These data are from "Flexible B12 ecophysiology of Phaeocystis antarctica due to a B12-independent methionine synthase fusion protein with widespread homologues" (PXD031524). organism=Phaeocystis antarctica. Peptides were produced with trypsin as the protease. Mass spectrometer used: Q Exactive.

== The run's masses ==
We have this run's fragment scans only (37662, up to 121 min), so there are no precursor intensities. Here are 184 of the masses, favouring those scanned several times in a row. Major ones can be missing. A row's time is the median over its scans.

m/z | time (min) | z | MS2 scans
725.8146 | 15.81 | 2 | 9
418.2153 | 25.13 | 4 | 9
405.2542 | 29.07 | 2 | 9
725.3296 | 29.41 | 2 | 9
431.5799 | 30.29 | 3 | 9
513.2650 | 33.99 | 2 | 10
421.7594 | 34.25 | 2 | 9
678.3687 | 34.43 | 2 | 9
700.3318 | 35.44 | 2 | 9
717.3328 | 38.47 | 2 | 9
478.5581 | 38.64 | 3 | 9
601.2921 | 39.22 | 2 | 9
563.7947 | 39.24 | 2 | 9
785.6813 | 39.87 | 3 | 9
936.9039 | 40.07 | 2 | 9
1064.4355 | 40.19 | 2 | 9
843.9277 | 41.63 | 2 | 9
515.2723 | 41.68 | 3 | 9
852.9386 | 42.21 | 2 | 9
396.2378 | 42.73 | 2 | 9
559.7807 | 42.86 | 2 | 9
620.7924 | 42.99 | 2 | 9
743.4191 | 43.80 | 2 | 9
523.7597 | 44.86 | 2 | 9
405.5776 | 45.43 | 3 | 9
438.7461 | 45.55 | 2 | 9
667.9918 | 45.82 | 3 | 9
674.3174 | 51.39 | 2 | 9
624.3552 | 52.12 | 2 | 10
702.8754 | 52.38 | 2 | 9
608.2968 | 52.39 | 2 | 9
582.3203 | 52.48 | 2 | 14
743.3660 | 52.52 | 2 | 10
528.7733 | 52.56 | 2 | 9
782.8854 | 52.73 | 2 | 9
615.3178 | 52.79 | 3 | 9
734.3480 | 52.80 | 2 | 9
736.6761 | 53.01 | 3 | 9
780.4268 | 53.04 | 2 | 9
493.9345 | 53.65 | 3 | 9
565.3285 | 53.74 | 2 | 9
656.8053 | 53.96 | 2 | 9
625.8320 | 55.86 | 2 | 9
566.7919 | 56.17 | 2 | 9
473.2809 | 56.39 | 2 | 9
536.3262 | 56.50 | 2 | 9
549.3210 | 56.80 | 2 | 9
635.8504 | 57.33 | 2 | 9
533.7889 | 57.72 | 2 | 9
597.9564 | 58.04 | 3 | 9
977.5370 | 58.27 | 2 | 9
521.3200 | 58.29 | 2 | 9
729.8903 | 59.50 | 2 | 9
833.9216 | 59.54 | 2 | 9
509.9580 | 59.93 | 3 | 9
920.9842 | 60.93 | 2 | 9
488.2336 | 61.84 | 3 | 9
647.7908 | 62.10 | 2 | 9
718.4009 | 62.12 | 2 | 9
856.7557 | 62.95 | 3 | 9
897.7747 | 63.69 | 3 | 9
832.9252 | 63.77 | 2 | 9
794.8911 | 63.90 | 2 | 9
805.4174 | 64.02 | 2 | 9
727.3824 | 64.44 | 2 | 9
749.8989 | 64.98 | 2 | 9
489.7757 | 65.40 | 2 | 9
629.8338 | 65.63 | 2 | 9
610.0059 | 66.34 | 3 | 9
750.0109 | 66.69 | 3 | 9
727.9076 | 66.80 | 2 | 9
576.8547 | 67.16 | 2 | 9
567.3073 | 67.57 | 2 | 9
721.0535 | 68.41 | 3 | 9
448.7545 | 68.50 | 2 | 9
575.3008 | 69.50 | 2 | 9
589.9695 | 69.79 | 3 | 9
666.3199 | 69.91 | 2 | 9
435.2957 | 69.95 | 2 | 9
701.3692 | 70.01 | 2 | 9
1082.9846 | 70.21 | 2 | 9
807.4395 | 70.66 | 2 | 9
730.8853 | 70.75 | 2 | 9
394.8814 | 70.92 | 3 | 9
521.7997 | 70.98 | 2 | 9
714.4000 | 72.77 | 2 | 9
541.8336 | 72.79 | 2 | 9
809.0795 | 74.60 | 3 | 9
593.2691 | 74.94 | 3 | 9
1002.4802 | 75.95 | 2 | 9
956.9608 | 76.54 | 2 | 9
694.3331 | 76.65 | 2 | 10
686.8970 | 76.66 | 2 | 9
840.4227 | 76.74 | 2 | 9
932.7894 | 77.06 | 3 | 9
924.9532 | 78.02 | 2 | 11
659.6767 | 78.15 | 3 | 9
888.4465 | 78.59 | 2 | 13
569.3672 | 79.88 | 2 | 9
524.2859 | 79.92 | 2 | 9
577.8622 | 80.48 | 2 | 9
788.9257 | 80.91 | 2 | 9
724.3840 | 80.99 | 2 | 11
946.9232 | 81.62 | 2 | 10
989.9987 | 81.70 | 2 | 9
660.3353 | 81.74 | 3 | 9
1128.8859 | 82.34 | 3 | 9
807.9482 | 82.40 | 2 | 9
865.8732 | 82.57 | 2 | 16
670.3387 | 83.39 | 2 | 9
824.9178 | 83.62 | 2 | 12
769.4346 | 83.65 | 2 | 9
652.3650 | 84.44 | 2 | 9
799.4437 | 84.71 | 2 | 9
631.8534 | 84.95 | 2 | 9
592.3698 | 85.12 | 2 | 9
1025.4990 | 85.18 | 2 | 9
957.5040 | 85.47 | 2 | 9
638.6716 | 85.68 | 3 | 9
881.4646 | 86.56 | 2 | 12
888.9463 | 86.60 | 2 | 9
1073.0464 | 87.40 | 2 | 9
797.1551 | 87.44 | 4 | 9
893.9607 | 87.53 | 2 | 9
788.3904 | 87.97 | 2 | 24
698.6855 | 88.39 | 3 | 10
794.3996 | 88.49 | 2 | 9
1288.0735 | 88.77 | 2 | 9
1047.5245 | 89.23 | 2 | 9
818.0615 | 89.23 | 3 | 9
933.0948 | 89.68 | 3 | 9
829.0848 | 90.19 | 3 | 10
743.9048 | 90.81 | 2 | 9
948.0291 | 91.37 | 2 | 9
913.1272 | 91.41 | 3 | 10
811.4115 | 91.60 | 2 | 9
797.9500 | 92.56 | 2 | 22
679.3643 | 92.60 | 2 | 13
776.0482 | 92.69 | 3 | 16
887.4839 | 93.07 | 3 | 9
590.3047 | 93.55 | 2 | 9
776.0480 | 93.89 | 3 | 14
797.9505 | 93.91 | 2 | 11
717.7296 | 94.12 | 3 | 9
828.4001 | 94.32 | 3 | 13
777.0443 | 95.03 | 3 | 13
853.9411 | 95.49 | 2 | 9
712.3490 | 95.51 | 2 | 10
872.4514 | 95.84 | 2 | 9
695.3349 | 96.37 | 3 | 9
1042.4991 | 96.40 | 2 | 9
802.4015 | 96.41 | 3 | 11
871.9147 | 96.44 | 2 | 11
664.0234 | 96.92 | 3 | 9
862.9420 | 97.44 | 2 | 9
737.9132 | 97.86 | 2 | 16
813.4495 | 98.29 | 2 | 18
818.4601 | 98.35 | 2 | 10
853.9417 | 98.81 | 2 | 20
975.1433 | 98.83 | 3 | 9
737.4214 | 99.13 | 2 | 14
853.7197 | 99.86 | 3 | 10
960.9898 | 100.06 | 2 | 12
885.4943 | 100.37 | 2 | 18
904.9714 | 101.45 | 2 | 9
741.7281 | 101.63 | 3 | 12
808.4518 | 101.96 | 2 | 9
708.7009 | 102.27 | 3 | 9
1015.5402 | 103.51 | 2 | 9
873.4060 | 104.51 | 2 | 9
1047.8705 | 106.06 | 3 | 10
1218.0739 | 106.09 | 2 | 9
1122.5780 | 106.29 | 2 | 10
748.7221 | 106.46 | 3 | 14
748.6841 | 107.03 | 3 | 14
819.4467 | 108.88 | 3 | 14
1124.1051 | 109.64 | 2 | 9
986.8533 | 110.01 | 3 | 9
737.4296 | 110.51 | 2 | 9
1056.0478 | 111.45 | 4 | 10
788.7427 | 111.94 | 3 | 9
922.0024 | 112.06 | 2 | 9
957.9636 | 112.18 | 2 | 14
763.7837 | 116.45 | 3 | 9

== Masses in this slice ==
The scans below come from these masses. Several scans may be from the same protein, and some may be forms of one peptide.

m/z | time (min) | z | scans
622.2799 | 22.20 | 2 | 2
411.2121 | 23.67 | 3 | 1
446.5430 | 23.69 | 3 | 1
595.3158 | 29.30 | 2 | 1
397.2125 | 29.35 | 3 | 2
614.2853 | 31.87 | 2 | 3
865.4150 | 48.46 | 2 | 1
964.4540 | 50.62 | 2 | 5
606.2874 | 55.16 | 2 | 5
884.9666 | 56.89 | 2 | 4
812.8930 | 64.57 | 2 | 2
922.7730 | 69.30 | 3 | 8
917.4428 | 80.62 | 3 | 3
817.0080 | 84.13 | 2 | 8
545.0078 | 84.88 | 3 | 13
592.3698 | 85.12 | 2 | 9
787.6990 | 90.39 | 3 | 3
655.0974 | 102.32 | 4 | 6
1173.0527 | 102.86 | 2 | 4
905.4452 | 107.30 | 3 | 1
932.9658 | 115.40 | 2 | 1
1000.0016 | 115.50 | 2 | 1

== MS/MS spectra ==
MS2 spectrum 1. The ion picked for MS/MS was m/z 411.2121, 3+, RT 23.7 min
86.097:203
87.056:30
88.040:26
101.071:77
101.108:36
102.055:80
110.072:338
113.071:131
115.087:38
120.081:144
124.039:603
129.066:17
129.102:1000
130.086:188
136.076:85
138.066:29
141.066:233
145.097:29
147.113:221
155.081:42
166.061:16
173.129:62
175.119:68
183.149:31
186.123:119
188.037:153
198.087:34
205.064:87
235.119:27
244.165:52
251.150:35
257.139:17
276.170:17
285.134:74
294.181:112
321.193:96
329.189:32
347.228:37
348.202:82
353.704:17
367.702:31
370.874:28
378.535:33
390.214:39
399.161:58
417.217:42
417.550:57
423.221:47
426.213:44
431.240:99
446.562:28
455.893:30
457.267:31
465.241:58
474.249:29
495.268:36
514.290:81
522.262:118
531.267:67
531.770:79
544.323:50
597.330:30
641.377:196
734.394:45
Possible identities:
  GM[Oxidation]GGSGKPLHFK [probable]
From: Peptidyl-prolyl cis-trans isomerase (PANT1444_LOCUS21811, A0A7S0I674)
Fragment matches:
mz,ion
129.102,y1-H2O
110.072,immonium H
141.066,b2-CH4SO
147.113,y1
86.097,immonium L/I
641.377,y5
130.086,y1-NH3
120.081,immonium F
294.181,y2
431.240,y3
321.193,y5++
205.064,b2
348.202,int PLH
514.290,y10++
399.161,b6-CH4SO
544.323,y4
495.268,int PLHF
101.108,immonium K
198.087,b3-CH4SO
457.267,y8++
276.170,y2-H2O

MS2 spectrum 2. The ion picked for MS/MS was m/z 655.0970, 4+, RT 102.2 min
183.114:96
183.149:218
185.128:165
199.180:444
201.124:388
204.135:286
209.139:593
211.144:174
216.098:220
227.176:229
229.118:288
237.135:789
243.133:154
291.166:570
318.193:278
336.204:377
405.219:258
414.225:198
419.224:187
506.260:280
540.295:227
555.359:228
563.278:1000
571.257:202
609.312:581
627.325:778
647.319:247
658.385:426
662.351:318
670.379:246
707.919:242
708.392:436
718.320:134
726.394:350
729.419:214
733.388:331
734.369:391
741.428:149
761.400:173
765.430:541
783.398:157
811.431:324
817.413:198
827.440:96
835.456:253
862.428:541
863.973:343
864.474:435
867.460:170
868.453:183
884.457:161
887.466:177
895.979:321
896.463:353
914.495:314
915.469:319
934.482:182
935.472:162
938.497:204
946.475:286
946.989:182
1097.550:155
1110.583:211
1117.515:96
Possible identities:
  HVVFGSVTGGM[Oxidation]DVVK[Trimethyl]AIEAVGSQSGK [probable]
From: Peptidyl-prolyl cis-trans isomerase (PANT1444_LOCUS21811, A0A7S0I674)
Fragment matches:
mz,ion
563.278,y6
237.135,b2
627.325,b6
209.139,a2
609.312,b6-H2O
291.166,y3
765.430,y15++
862.428,y9
708.392,b7-H2O
864.474,y18-CH4SO++ iso1
658.385,y13++
201.124,int VT
336.204,b3
726.394,b7
863.973,y18-CH4SO++
733.388,y8
895.979,y18++
662.351,y7
204.135,y2
506.260,y5
318.193,b3-H2O
405.219,b8-H2O++
835.456,y17-CH4SO++
707.919,y14++
540.295,b5
216.098,int SQ
414.225,b8++
419.224,y4
934.482,b18-NH3++
887.466,y18-NH3++
761.400,y23+++
867.460,y17++
185.128,int AI
884.457,b9
243.133,int IE
827.440,b8
183.114,int VT-H2O

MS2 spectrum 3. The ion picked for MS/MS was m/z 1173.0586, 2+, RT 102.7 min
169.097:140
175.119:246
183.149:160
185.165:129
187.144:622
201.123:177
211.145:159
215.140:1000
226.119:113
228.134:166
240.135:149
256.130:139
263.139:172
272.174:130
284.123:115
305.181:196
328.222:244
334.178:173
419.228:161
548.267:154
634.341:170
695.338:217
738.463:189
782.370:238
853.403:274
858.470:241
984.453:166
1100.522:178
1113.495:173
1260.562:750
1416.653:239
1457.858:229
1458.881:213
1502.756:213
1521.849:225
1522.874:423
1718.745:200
Possible identities:
  TIIWNGPM[Oxidation]GVFEMASFENGTK [confident]
From: Phosphoglycerate kinase (PANT1444_LOCUS7628, A0A7S0HER1)
Fragment matches:
mz,ion
215.140,b2
1260.562,y11
187.144,a2
853.403,y8
328.222,b3
1416.653,y13
782.370,y7
695.338,y6
305.181,y3
1113.495,y10
984.453,y9
419.228,y4
548.267,y5

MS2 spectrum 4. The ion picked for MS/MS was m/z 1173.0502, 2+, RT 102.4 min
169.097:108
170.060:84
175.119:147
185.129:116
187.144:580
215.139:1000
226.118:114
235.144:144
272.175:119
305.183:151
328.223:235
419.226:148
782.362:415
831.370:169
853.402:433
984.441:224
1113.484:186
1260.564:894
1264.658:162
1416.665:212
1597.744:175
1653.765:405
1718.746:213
Same precursor as scan 3 and at about the same time. The peaks in common include scan 3's y3, y4, y7, y8, y9, y10, y11 and y13.
Possible identities:
  TIIWNGPM[Oxidation]GVFEMASFENGTK [confident]
From: Phosphoglycerate kinase (PANT1444_LOCUS7628, A0A7S0HER1)
Fragment matches:
mz,ion
215.139,b2
1260.564,y11
187.144,a2
853.402,y8
782.362,y7
1653.765,y16-CH4SO
328.223,b3
984.441,y9
1416.665,y13
1113.484,y10
305.183,y3
419.226,y4

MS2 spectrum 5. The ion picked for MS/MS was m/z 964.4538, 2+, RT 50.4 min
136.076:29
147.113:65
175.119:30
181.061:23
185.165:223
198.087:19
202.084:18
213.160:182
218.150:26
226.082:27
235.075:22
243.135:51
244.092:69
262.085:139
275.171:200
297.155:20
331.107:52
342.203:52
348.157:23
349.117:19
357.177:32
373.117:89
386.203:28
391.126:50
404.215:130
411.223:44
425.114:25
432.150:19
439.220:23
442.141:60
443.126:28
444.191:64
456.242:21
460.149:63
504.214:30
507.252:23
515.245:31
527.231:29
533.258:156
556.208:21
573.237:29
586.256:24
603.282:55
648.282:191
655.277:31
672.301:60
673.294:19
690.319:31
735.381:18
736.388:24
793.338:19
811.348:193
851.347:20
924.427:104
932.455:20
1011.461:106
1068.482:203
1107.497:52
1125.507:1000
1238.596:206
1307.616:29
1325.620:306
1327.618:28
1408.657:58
Possible identities:
  VLENM[Oxidation]SIGGSLYDEEGAK [confident]
From: Phosphoglycerate kinase (PANT1444_LOCUS7628, A0A7S0HER1)
Fragment matches:
mz,ion
1125.507,y11
1325.620,y13
185.165,a2
1238.596,y12
1068.482,y10
275.171,y3
811.348,y7
648.282,y6
213.160,b2
533.258,y5
262.085,int NM[Oxidation]
404.215,y4
1011.461,y9
924.427,y8
373.117,int ENM[Oxidation]-H2O
244.092,int EN
147.113,y1
672.301,b6-H2O
1408.657,y14-CH4SO
603.282,b5
342.203,b3
331.107,int NM[Oxidation]S-H2O
1107.497,y11-H2O
243.135,int LE
391.126,int ENM[Oxidation]
357.177,int LEN
515.245,y5-H2O
690.319,b6
504.214,int LENM[Oxidation]
1307.616,y13-H2O
136.076,immonium Y
386.203,y4-H2O
226.082,int EN-H2O
218.150,y2
586.256,b5-NH3
348.157,int M[Oxidation]SI
439.220,b4-NH3
235.075,int M[Oxidation]S
456.242,b4
932.455,p-CH4SO++
349.117,int NM[Oxidation]S
793.338,y7-H2O
673.294,b6-NH3
202.084,int GGS

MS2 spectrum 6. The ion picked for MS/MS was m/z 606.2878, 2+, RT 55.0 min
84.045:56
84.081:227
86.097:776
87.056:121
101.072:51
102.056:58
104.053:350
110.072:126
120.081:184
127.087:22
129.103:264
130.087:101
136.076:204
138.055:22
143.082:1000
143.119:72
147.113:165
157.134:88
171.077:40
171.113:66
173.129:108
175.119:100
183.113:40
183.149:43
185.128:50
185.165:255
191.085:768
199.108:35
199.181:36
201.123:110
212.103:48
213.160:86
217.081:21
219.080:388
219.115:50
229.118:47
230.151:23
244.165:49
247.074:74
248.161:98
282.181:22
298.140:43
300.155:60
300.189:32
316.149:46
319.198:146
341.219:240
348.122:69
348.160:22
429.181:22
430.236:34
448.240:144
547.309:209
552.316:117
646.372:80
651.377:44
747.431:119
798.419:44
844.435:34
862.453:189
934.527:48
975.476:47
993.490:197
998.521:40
Possible identities:
  SMMDTVVEATK [confident]
From: Phosphoglycerate kinase (PANT1444_LOCUS7628, A0A7S0HER1)
Fragment matches:
mz,ion
191.085,a2
219.080,b2
104.053,immonium M
129.103,y1-H2O
84.081,immonium K-NH3
547.309,y5
993.490,y9
862.453,y8
147.113,y1
319.198,y3
448.240,y4
747.431,y7
130.087,y1-NH3
248.161,y2
646.372,y6
348.122,int MDT
300.155,int VEA
102.056,immonium E
84.045,immonium E-H2O
975.476,y9-H2O
316.149,int DTV
298.140,int DTV-H2O
844.435,y8-H2O
230.151,y2-H2O

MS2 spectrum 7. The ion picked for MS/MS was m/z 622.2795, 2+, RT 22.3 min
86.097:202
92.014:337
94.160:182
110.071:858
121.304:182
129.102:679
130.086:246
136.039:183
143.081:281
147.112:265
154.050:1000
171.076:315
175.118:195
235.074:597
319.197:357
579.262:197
Possible identities:
  SM[Oxidation]M[Oxidation]DTVVEATK [probable]
From: Phosphoglycerate kinase (PANT1444_LOCUS7628, A0A7S0HER1)
Fragment matches:
mz,ion
129.102,y1-H2O
235.074,b2
319.197,y3
171.076,b2-CH4SO
147.112,y1
130.086,y1-NH3

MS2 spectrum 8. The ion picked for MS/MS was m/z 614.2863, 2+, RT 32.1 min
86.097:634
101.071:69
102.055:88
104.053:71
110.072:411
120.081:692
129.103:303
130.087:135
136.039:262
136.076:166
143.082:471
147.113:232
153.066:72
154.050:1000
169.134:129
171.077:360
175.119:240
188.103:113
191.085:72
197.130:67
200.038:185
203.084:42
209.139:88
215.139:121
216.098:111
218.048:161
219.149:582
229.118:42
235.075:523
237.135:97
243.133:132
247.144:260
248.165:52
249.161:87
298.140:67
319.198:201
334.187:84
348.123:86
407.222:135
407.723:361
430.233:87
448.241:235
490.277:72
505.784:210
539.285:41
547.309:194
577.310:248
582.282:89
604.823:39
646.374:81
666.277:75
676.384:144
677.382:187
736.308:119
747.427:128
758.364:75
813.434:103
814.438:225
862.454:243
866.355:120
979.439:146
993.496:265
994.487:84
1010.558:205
Compared with scan 7, the neutral mass is about 15.99 Da lighter. The peaks in common include that scan's b2, y1 and y3.
Possible identities:
  SM[Oxidation]MDTVVEATK [confident]
From: Phosphoglycerate kinase (PANT1444_LOCUS7628, A0A7S0HER1)
Fragment matches:
mz,ion
235.075,b2
171.077,b2-CH4SO
129.103,y1-H2O
993.496,y9
862.454,y8
448.241,y4
147.113,y1
319.198,y3
547.309,y5
130.087,y1-NH3
747.427,y7
582.282,p-CH4SO++
102.055,immonium E
430.233,y4-H2O
646.374,y6
104.053,immonium M
248.165,y2

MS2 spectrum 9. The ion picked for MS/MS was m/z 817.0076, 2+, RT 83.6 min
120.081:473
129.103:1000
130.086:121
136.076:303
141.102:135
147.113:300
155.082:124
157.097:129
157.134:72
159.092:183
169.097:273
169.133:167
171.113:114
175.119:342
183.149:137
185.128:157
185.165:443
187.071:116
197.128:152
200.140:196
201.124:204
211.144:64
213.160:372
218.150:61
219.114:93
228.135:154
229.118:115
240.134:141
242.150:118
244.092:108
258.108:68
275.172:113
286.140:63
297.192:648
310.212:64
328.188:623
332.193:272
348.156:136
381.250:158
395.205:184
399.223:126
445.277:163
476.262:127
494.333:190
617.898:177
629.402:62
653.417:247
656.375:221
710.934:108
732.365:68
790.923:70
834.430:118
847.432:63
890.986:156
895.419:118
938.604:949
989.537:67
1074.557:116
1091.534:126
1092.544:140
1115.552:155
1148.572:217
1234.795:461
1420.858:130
Possible identities:
  VLDAPAKPVLAILGGAK [confident]
From: Phosphoglycerate kinase (PANT1444_LOCUS7628, A0A7S0HER1)
Fragment matches:
mz,ion
129.103,y1-H2O
938.604,y10
297.192,int PAK
328.188,b3
1234.795,y13
185.165,a2
213.160,b2
147.113,y1
332.193,y4
653.417,y14++
201.124,y2-NH3
200.140,y2-H2O
494.333,int PVLAI
617.898,y13++
445.277,y5
381.250,int PVLA
228.135,int LGG
240.134,int APA
1420.858,y15
399.223,b4
130.086,y1-NH3
275.172,y3
710.934,y15++
310.212,int PVL
629.402,y7
218.150,y2

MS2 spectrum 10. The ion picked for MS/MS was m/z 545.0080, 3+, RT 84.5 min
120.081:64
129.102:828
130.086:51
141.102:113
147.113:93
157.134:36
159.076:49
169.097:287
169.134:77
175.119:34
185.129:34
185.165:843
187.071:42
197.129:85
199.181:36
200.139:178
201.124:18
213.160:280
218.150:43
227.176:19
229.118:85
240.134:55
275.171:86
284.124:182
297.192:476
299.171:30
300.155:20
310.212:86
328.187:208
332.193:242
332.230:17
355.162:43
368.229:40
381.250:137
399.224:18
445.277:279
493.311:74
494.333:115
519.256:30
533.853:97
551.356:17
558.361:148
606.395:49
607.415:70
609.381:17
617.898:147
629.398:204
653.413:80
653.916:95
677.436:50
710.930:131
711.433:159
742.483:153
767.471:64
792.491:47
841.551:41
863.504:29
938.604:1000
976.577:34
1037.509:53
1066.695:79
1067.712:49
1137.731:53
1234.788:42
Same neutral mass as scan 9, at another charge. Shared peaks include scan 9's y4, y5, y7, y10, y13, y13++, y14++ and y15++.
Possible identities:
  VLDAPAKPVLAILGGAK [confident]
From: Phosphoglycerate kinase (PANT1444_LOCUS7628, A0A7S0HER1)
Fragment matches:
mz,ion
938.604,y10
185.165,a2
129.102,y1-H2O
297.192,int PAK
169.097,int AP
213.160,b2
445.277,y5
332.193,y4
328.187,b3
629.398,y7
284.124,int DAP
200.139,y2-H2O
711.433,y15++ iso1
742.483,y8
558.361,y6
617.898,y13++
381.250,int PVLA
710.930,y15++
494.333,int PVLAI
141.102,int AP-CO
533.853,y11++
653.916,y14++ iso1
147.113,y1
275.171,y3
310.212,int PVL
229.118,int LD
197.129,int PV
653.413,y14++
1066.695,y11
169.134,int PV-CO
493.311,int PAKPV
607.415,int PVLAIL
767.471,y16++
240.134,int APA
1137.731,y12
130.086,y1-NH3
606.395,int PAKPVL
159.076,int DA-CO
218.150,y2
355.162,int DAPA
1234.788,y13
187.071,int DA
841.551,y9
368.229,int APAK
157.134,int LA-CO
199.181,int IL-CO
185.129,int LA
299.171,int LGGA
300.155,int LDA
227.176,int IL
201.124,y2-NH3
399.224,b4
609.381,y13-NH3++

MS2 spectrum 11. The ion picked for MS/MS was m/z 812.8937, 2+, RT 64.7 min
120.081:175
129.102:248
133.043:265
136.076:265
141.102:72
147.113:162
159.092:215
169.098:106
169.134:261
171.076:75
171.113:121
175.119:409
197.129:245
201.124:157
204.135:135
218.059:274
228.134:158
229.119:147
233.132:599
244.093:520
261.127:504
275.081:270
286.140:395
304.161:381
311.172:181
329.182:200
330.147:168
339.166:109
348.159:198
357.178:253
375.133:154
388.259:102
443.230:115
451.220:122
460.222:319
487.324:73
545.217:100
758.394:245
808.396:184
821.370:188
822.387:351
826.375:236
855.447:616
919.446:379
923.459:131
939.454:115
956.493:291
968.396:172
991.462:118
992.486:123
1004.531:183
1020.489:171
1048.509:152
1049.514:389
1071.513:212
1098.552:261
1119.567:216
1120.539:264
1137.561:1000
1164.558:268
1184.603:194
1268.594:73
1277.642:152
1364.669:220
Possible identities:
  IDGAMPTINYC[Carbamidomethyl]LEK [confident]
From: Phosphoglycerate kinase (PANT1444_LOCUS7628, A0A7S0HER1)
Fragment matches:
mz,ion
1137.561,y9
244.093,int DGA
286.140,b3
133.043,immonium C(cam)
136.076,immonium Y
1120.539,y9-NH3
357.178,b4
129.102,y1-H2O
826.375,y6
329.182,a4
330.147,int MPT
147.113,y1
201.124,a2
375.133,int DGAM
229.119,b2
443.230,int MPTI
939.454,y7
339.166,b4-H2O
1268.594,y10

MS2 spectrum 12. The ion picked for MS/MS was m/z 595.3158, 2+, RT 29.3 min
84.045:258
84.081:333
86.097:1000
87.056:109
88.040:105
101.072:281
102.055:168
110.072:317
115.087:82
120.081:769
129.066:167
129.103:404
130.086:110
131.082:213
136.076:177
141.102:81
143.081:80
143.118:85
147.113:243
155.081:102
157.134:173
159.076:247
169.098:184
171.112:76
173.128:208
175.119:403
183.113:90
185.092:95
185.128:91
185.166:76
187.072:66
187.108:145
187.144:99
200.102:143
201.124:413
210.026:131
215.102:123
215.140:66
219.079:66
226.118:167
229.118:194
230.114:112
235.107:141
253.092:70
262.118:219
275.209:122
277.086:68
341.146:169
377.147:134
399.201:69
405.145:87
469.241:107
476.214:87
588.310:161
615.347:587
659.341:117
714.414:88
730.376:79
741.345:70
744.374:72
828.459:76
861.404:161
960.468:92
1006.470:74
Possible identities:
  VDFNVPQDKK [confident]
From: Phosphoglycerate kinase (PANT1444_LOCUS7628, A0A7S0HER1)
Fragment matches:
mz,ion
120.081,immonium F
615.347,y5
129.103,y1-H2O
84.081,immonium K-NH3
101.072,immonium Q
84.045,immonium Q-NH3
147.113,y1
341.146,int PQD
187.108,a2
377.147,int DFN
215.102,b2
275.209,y2
130.086,y1-NH3
87.056,immonium N
469.241,int PQDK
88.040,immonium D
714.414,y6
476.214,b4
828.459,y7

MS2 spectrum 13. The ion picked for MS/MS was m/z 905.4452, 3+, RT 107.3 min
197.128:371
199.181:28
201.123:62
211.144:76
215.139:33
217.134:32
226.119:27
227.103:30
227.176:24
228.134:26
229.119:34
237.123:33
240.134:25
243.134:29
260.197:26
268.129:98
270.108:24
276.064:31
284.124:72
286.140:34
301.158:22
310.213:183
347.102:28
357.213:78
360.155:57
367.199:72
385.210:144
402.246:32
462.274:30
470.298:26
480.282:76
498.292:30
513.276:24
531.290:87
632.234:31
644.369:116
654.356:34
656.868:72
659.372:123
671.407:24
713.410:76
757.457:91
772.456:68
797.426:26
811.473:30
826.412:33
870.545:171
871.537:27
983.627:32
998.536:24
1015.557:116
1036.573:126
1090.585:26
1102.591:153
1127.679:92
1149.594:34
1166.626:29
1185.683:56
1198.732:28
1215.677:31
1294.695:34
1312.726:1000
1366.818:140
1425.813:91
Possible identities:
  DC[Carbamidomethyl]VGAEVEAAC[Carbamidomethyl]ADPAAGSIILLENLR [probable]
From: Phosphoglycerate kinase (PANT1444_LOCUS7628, A0A7S0HER1)
Fragment matches:
mz,ion
870.545,y7
1366.818,y13
644.369,y5
1127.679,y10
757.457,y6
531.290,y4
983.627,y8
402.246,y3
632.234,b6
276.064,b2
1198.732,y11
513.276,y4-H2O
Likely also present: STPVLPLSGWIGDNLLK [z=2] - y2 260.197, b3 286.140, b4 385.210, b5 498.292, y6 659.372, y7 772.456, y9 1015.557, y10 1102.591, y11 1215.677, y12 1312.726, y13 1425.813

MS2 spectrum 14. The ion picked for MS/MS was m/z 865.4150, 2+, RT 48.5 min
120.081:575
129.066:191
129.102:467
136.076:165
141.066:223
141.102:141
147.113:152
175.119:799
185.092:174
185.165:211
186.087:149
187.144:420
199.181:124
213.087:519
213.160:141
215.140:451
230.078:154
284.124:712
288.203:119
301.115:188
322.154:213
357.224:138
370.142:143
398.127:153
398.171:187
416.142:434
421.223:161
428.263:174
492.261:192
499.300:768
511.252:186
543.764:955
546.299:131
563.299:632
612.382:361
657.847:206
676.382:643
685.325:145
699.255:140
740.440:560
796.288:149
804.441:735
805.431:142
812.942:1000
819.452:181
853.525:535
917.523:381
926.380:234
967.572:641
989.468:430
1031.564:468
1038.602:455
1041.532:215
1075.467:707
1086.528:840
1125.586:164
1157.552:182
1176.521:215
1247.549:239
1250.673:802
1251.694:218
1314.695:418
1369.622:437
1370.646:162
Possible identities:
  AGGDDPDANLQLAAVM[Oxidation]R [confident]
From: Transcriptional regulator TACO1-like protein (PANT1444_LOCUS9648, A0A7S0HHA4)
Fragment matches:
mz,ion
175.119,y1
499.300,y5-CH4SO
804.441,y7
284.124,int PDA
676.382,y6
967.572,y9-CH4SO
563.299,y5
740.440,y7-CH4SO
853.525,y8-CH4SO
1031.564,y9
1038.602,y10-CH4SO
416.142,b5
1314.695,y12
917.523,y8
612.382,y6-CH4SO
926.380,b10
322.154,y2
657.847,y12++
492.261,y4
129.066,b2
301.115,b4
511.252,int PDANL
428.263,y4-CH4SO
421.223,y3
230.078,int GGD
398.127,b5-H2O
186.087,b3
699.255,b8
357.224,y3-CH4SO

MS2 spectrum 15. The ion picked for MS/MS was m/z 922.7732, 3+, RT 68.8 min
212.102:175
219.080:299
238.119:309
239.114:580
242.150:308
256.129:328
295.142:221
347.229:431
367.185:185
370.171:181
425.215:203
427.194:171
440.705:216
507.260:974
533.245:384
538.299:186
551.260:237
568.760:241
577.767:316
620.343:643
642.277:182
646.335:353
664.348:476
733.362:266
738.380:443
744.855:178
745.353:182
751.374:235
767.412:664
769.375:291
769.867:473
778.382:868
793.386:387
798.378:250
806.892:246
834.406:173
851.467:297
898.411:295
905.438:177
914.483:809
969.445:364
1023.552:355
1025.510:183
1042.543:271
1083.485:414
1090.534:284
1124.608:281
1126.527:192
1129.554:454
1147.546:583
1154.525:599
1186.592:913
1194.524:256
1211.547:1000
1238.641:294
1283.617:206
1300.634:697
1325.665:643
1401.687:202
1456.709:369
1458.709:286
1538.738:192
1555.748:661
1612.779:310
Possible identities:
  HTGPGTLSM[Oxidation]ANAGPGTNGSQFFLC[Carbamidomethyl]TVK [confident]
From: Peptidyl-prolyl cis-trans isomerase (PANT1444_LOCUS21811, A0A7S0I674)
Fragment matches:
mz,ion
1211.547,b13
507.260,y4
1186.592,y10
778.382,y14++
914.483,y7
1300.634,y11
767.412,y6
1555.748,y14
620.343,y5
1154.525,b12
1147.546,b13-CH4SO
239.114,b2
664.348,b7
769.867,y14-NH3++
347.229,y3
1083.485,b11
533.245,b6-H2O
969.445,b10
646.335,b7-H2O
256.129,int TGP
577.767,b12++
1612.779,y15
238.119,int TGP-H2O
219.080,int M[Oxidation]A
898.411,b9
769.375,y14-H2O++
1458.709,y13
1090.534,b12-CH4SO
1042.543,y8
733.362,b8-H2O
1194.524,b13-NH3
798.378,y15-NH3++
806.892,y15++
568.760,b12-H2O++
551.260,b6
751.374,b8
295.142,int FF
440.705,b9-H2O++
1283.617,y11-NH3
1401.687,y12
1126.527,a12
1538.738,y14-NH3
367.185,b8-H2O++
1025.510,y8-NH3
370.171,int PGTN
212.102,int GPG
834.406,b9-CH4SO
427.194,int PGTNG

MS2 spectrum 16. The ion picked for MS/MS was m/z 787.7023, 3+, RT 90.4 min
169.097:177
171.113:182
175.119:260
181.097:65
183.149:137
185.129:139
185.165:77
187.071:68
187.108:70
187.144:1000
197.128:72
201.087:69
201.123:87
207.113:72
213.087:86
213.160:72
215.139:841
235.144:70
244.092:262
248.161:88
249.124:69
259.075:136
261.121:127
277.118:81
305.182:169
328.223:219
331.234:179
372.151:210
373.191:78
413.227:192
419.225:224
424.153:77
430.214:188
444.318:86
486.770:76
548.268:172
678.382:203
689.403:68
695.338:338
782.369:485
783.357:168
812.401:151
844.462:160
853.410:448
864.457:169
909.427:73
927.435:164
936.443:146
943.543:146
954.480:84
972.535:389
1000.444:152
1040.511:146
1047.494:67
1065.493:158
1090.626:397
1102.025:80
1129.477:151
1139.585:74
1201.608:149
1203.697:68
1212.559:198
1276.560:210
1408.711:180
Against scan 3, this peptide measures about 15.98 Da heavier. The peaks in common include scan 3's b2, b3, y3, y4, y5, y6, y7 and y8. Shifted by that mass: that scan's y9 to 1000.444, y10 to 1129.477, y11 to 1276.560.
Possible identities:
  TIIWNGPM[Oxidation]GVFEM[Oxidation]ASFENGTK [confident]
From: Phosphoglycerate kinase (PANT1444_LOCUS7628, A0A7S0HER1)
Fragment matches:
mz,ion
187.144,a2
215.139,b2
782.369,y7
853.410,y8
695.338,y6
244.092,int EN
419.225,y4
328.223,b3
1276.560,y11
1212.559,y11-CH4SO
548.268,y5
305.182,y3
1065.493,y10-CH4SO
1000.444,y9
1129.477,y10
936.443,y9-CH4SO
248.161,y2
277.118,int FE
424.153,int FEM[Oxidation]
197.128,b2-H2O
249.124,int FE-CO

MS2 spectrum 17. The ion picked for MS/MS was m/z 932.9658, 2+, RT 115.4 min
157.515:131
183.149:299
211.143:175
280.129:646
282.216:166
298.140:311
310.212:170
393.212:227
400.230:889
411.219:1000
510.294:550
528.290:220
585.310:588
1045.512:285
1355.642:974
Possible identities:
  [Acetyl]-GTPIVYFDMTIGGAPAGR [probable]
From: Peptidyl-prolyl cis-trans isomerase (PANT1444_LOCUS21811, A0A7S0I674)
Fragment matches:
mz,ion
411.219,b4
1355.642,y13
400.230,y4
280.129,b3-H2O
585.310,y7
510.294,b5
298.140,b3
183.149,int PI-CO
1045.512,y11
393.212,b4-H2O
528.290,y6
211.143,int PI
310.212,int PIV

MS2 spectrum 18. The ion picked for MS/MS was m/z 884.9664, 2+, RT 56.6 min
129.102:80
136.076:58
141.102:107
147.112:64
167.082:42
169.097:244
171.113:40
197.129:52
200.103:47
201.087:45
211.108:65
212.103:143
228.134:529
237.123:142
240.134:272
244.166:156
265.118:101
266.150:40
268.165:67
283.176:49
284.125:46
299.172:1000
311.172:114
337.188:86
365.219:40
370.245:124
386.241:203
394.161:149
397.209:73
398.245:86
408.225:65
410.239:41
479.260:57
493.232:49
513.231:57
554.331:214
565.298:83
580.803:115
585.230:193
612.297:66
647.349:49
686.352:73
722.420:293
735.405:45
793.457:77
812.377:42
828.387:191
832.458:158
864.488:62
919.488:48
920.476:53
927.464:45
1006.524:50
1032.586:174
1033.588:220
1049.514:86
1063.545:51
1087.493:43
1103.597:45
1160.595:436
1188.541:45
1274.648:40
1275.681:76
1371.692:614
Possible identities:
  VQAVPNPGSSPEFAQLK [confident]
From: Chloroplast light harvesting protein (PANT1444_LOCUS8751, A0A7S0EKQ4)
Fragment matches:
mz,ion
299.172,b3
1371.692,y13
228.134,b2
1160.595,y11
832.458,y7
212.103,int PN
370.245,y3-H2O
580.803,y11++
311.172,int VPN
398.245,b4
129.102,y1-H2O
686.352,y13++
268.165,int AVP
211.108,b2-NH3
408.225,int VPNP
147.112,y1
197.129,int VP
1063.545,y10
1006.524,y9
919.488,y8
200.103,int QA
735.405,y6
1274.648,y12
171.113,int AV

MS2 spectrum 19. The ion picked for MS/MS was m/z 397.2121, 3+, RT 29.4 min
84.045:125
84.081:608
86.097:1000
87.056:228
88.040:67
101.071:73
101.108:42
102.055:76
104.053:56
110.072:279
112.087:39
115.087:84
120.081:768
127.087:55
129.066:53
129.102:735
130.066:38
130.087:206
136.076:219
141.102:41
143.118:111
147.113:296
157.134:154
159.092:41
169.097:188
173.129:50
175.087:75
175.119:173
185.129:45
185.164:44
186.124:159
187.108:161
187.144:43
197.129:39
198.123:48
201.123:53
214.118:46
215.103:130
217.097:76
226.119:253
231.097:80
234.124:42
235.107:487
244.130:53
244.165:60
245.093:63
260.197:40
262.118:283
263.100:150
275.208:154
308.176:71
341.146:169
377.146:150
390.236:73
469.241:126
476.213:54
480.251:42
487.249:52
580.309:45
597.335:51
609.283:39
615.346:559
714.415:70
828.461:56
The same neutral mass as scan 12, at another charge and at about the same time. Recurring here: scan 12's b2, b4, y1, y2, y5, y6 and y7.
Possible identities:
  VDFNVPQDKK [confident]
From: Phosphoglycerate kinase (PANT1444_LOCUS7628, A0A7S0HER1)
Fragment matches:
mz,ion
120.081,immonium F
129.102,y1-H2O
84.081,immonium K-NH3
615.346,y5
147.113,y1
87.056,immonium N
130.087,y1-NH3
341.146,int PQD
187.108,a2
275.208,y2
377.146,int DFN
215.103,b2
469.241,int PQDK
84.045,immonium Q-NH3
390.236,y3
101.071,immonium Q
308.176,y5++
714.415,y6
88.040,immonium D
828.461,y7
476.213,b4
597.335,y5-H2O
101.108,immonium K

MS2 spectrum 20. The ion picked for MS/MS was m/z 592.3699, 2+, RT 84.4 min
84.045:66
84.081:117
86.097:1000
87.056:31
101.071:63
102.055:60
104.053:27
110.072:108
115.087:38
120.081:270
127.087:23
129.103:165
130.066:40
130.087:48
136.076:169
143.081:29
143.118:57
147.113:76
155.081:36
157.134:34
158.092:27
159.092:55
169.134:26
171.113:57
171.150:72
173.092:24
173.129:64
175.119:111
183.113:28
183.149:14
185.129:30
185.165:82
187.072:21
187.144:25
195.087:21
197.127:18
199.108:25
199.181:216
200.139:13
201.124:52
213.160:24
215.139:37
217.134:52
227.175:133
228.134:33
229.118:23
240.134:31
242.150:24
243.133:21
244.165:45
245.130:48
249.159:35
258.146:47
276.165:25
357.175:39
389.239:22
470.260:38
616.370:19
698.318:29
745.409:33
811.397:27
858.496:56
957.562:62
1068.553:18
Possible identities:
  ILVIENLIEK [confident]
From: a variant or close relative of Phosphoglycerate kinase (PANT1444_LOCUS7628, A0A7S0HER1)
Fragment matches:
mz,ion
86.097,immonium L/I
199.181,a2
129.103,y1-H2O
227.175,b2
84.081,immonium K-NH3
147.113,y1
84.045,immonium E-H2O
957.562,y8
102.055,immonium E
858.496,y7
130.087,y1-NH3
258.146,y2-H2O
357.175,int IEN
470.260,int IENL
745.409,y6
87.056,immonium N
389.239,y3
616.370,y5

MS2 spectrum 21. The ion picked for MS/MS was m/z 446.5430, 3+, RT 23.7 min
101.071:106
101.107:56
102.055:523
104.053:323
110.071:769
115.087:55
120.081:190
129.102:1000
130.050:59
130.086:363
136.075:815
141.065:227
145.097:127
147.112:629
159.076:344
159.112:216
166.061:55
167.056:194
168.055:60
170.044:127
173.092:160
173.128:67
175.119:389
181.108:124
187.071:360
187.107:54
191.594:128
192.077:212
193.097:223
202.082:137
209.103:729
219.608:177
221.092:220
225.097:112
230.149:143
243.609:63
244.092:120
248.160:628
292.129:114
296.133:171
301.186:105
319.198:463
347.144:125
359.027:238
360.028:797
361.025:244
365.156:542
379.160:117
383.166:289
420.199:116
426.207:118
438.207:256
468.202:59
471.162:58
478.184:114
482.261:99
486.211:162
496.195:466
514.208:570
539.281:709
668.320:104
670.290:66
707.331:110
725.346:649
Possible identities:
  AHSSMVGEGYATK [confident]
From: Phosphoglycerate kinase (PANT1444_LOCUS7628, A0A7S0HER1)
Fragment matches:
mz,ion
129.102,y1-H2O
136.075,immonium Y
110.071,immonium H
209.103,b2
539.281,y5
725.346,y7
147.112,y1
248.160,y2
514.208,b5
365.156,b4-H2O
102.055,immonium E
496.195,b5-H2O
319.198,y3
130.086,y1-NH3
187.071,int GE
159.076,int GE-CO
104.053,immonium M
383.166,b4
193.097,int GY-CO
221.092,int GY
296.133,b3
486.211,a5
173.092,int AT
230.149,y2-H2O
145.097,int AT-CO
181.108,a2
244.092,int GEG
292.129,int GYA
225.097,int HS
707.331,y7-H2O
301.186,y3-H2O
668.320,y6
482.261,y4
670.290,b7
101.107,immonium K

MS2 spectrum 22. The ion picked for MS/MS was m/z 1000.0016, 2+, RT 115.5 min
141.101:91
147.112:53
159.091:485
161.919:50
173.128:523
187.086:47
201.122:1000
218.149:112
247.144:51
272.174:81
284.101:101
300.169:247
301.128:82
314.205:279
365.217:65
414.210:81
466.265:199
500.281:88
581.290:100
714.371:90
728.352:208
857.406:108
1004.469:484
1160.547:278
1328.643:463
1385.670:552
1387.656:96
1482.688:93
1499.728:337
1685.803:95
Possible identities:
  TVIWNGPAGVFEFDTFAK [confident]
From: a variant or close relative of Phosphoglycerate kinase (PANT1444_LOCUS7628, A0A7S0HER1)
Fragment matches:
mz,ion
201.122,b2
1385.670,y13
173.128,a2
159.091,immonium W
1004.469,y8
1328.643,y12
1499.728,y14
314.205,b3
1160.547,y10
300.169,int IW
728.352,y6
466.265,y4
218.149,y2
857.406,y7
581.290,y5
1685.803,y15
1482.688,y14-NH3
500.281,b4
301.128,int WN
272.174,int IW-CO
414.210,int IWN
365.217,y3
147.112,y1
247.144,int VF

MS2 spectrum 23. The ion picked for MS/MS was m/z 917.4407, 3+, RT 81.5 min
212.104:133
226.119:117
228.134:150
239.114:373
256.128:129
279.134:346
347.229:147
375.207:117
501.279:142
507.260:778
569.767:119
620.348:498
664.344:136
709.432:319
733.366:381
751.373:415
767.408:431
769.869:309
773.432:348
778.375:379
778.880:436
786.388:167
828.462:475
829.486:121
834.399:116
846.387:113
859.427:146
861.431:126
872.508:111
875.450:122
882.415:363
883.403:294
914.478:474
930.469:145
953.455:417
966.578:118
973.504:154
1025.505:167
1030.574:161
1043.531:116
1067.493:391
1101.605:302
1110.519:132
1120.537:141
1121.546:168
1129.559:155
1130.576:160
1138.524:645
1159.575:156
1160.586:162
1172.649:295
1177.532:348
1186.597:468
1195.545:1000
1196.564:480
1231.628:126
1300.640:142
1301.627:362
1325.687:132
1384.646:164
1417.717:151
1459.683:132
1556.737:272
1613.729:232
Against scan 15, the neutral mass is about 16.00 Da lighter. Shared peaks include scan 15's y3, y4, y5, y6, y7, y10, y11 and y14++. Shifted by that mass, divided by the ion's charge: scan 15's b9 to 882.415, b10 to 953.455, b11 to 1067.493, b12 to 1138.524, b12++ to 569.767.
Possible identities:
  HTGPGTLSMANAGPGTNGSQFFLC[Carbamidomethyl]TVK [confident]
From: Peptidyl-prolyl cis-trans isomerase (PANT1444_LOCUS21811, A0A7S0I674)
Fragment matches:
mz,ion
1195.545,b13
507.260,y4
1138.524,b12
620.348,y5
914.478,y7
1186.597,y10
778.880,y14++ iso1
767.408,y6
953.455,b10
751.373,b8
1067.493,b11
733.366,b8-H2O
778.375,y14++
239.114,b2
882.415,b9
1177.532,b13-H2O
769.869,y14-NH3++
1121.546,b12-H2O iso1
1025.505,y8-NH3
1384.646,y12-NH3
1129.559,y9
347.229,y3
1300.640,y11
1120.537,b12-H2O
664.344,b7
212.104,int GPG
256.128,int TGP
569.767,b12++
226.119,int AGP
375.207,y6-H2O++
846.387,b19-NH3++

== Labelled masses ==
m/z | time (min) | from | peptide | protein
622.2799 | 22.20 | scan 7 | SM[Oxidation]M[Oxidation]DTVVEATK | Phosphoglycerate kinase (A0A7S0HER1)
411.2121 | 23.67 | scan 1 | GM[Oxidation]GGSGKPLHFK | Peptidyl-prolyl cis-trans isomerase (A0A7S0I674)
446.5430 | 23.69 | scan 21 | AHSSMVGEGYATK | Phosphoglycerate kinase (A0A7S0HER1)
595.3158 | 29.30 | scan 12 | VDFNVPQDKK | Phosphoglycerate kinase (A0A7S0HER1)
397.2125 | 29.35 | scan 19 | VDFNVPQDKK | Phosphoglycerate kinase (A0A7S0HER1)
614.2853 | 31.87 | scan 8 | SM[Oxidation]MDTVVEATK | Phosphoglycerate kinase (A0A7S0HER1)
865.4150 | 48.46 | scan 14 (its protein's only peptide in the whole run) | AGGDDPDANLQLAAVM[Oxidation]R | Transcriptional regulator TACO1-like protein (A0A7S0HHA4) (rests on one peptide)
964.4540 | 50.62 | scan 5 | VLENM[Oxidation]SIGGSLYDEEGAK | Phosphoglycerate kinase (A0A7S0HER1)
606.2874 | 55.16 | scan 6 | SMMDTVVEATK | Phosphoglycerate kinase (A0A7S0HER1)
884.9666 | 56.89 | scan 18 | VQAVPNPGSSPEFAQLK | Chloroplast light harvesting protein (A0A7S0EKQ4)
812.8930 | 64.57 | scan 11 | IDGAMPTINYC[Carbamidomethyl]LEK | Phosphoglycerate kinase (A0A7S0HER1)
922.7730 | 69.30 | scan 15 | HTGPGTLSM[Oxidation]ANAGPGTNGSQFFLC[Carbamidomethyl]TVK | Peptidyl-prolyl cis-trans isomerase (A0A7S0I674)
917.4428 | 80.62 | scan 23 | HTGPGTLSMANAGPGTNGSQFFLC[Carbamidomethyl]TVK | Peptidyl-prolyl cis-trans isomerase (A0A7S0I674)
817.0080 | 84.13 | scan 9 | VLDAPAKPVLAILGGAK | Phosphoglycerate kinase (A0A7S0HER1)
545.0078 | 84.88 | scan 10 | VLDAPAKPVLAILGGAK | Phosphoglycerate kinase (A0A7S0HER1)
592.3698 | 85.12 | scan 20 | ILVIENLIEK | a variant or close relative of Phosphoglycerate kinase (A0A7S0HER1)
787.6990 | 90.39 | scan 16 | TIIWNGPM[Oxidation]GVFEM[Oxidation]ASFENGTK | Phosphoglycerate kinase (A0A7S0HER1)
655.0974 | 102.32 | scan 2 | HVVFGSVTGGM[Oxidation]DVVK[Trimethyl]AIEAVGSQSGK | Peptidyl-prolyl cis-trans isomerase (A0A7S0I674)
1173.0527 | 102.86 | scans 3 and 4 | TIIWNGPM[Oxidation]GVFEMASFENGTK | Phosphoglycerate kinase (A0A7S0HER1)
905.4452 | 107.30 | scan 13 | DC[Carbamidomethyl]VGAEVEAAC[Carbamidomethyl]ADPAAGSIILLENLR | Phosphoglycerate kinase (A0A7S0HER1)
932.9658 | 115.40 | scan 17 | [Acetyl]-GTPIVYFDMTIGGAPAGR | Peptidyl-prolyl cis-trans isomerase (A0A7S0I674)
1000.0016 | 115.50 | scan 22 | TVIWNGPAGVFEFDTFAK | a variant or close relative of Phosphoglycerate kinase (A0A7S0HER1)

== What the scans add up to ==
- Scans 1, 2, 15, 17 and 23: 4 peptides of Peptidyl-prolyl cis-trans isomerase (PANT1444_LOCUS21811, A0A7S0I674). These scans cover residues 2-19, 45-56, 99-125 and 133-158 of its 172 residues.
- Scans 3, 4, 5, 6, 7, 8, 9, 10, 11, 12, 13, 16, 19, 20, 21 and 22: 10 peptides of Phosphoglycerate kinase (PANT1444_LOCUS7628, A0A7S0HER1) or of its close relatives.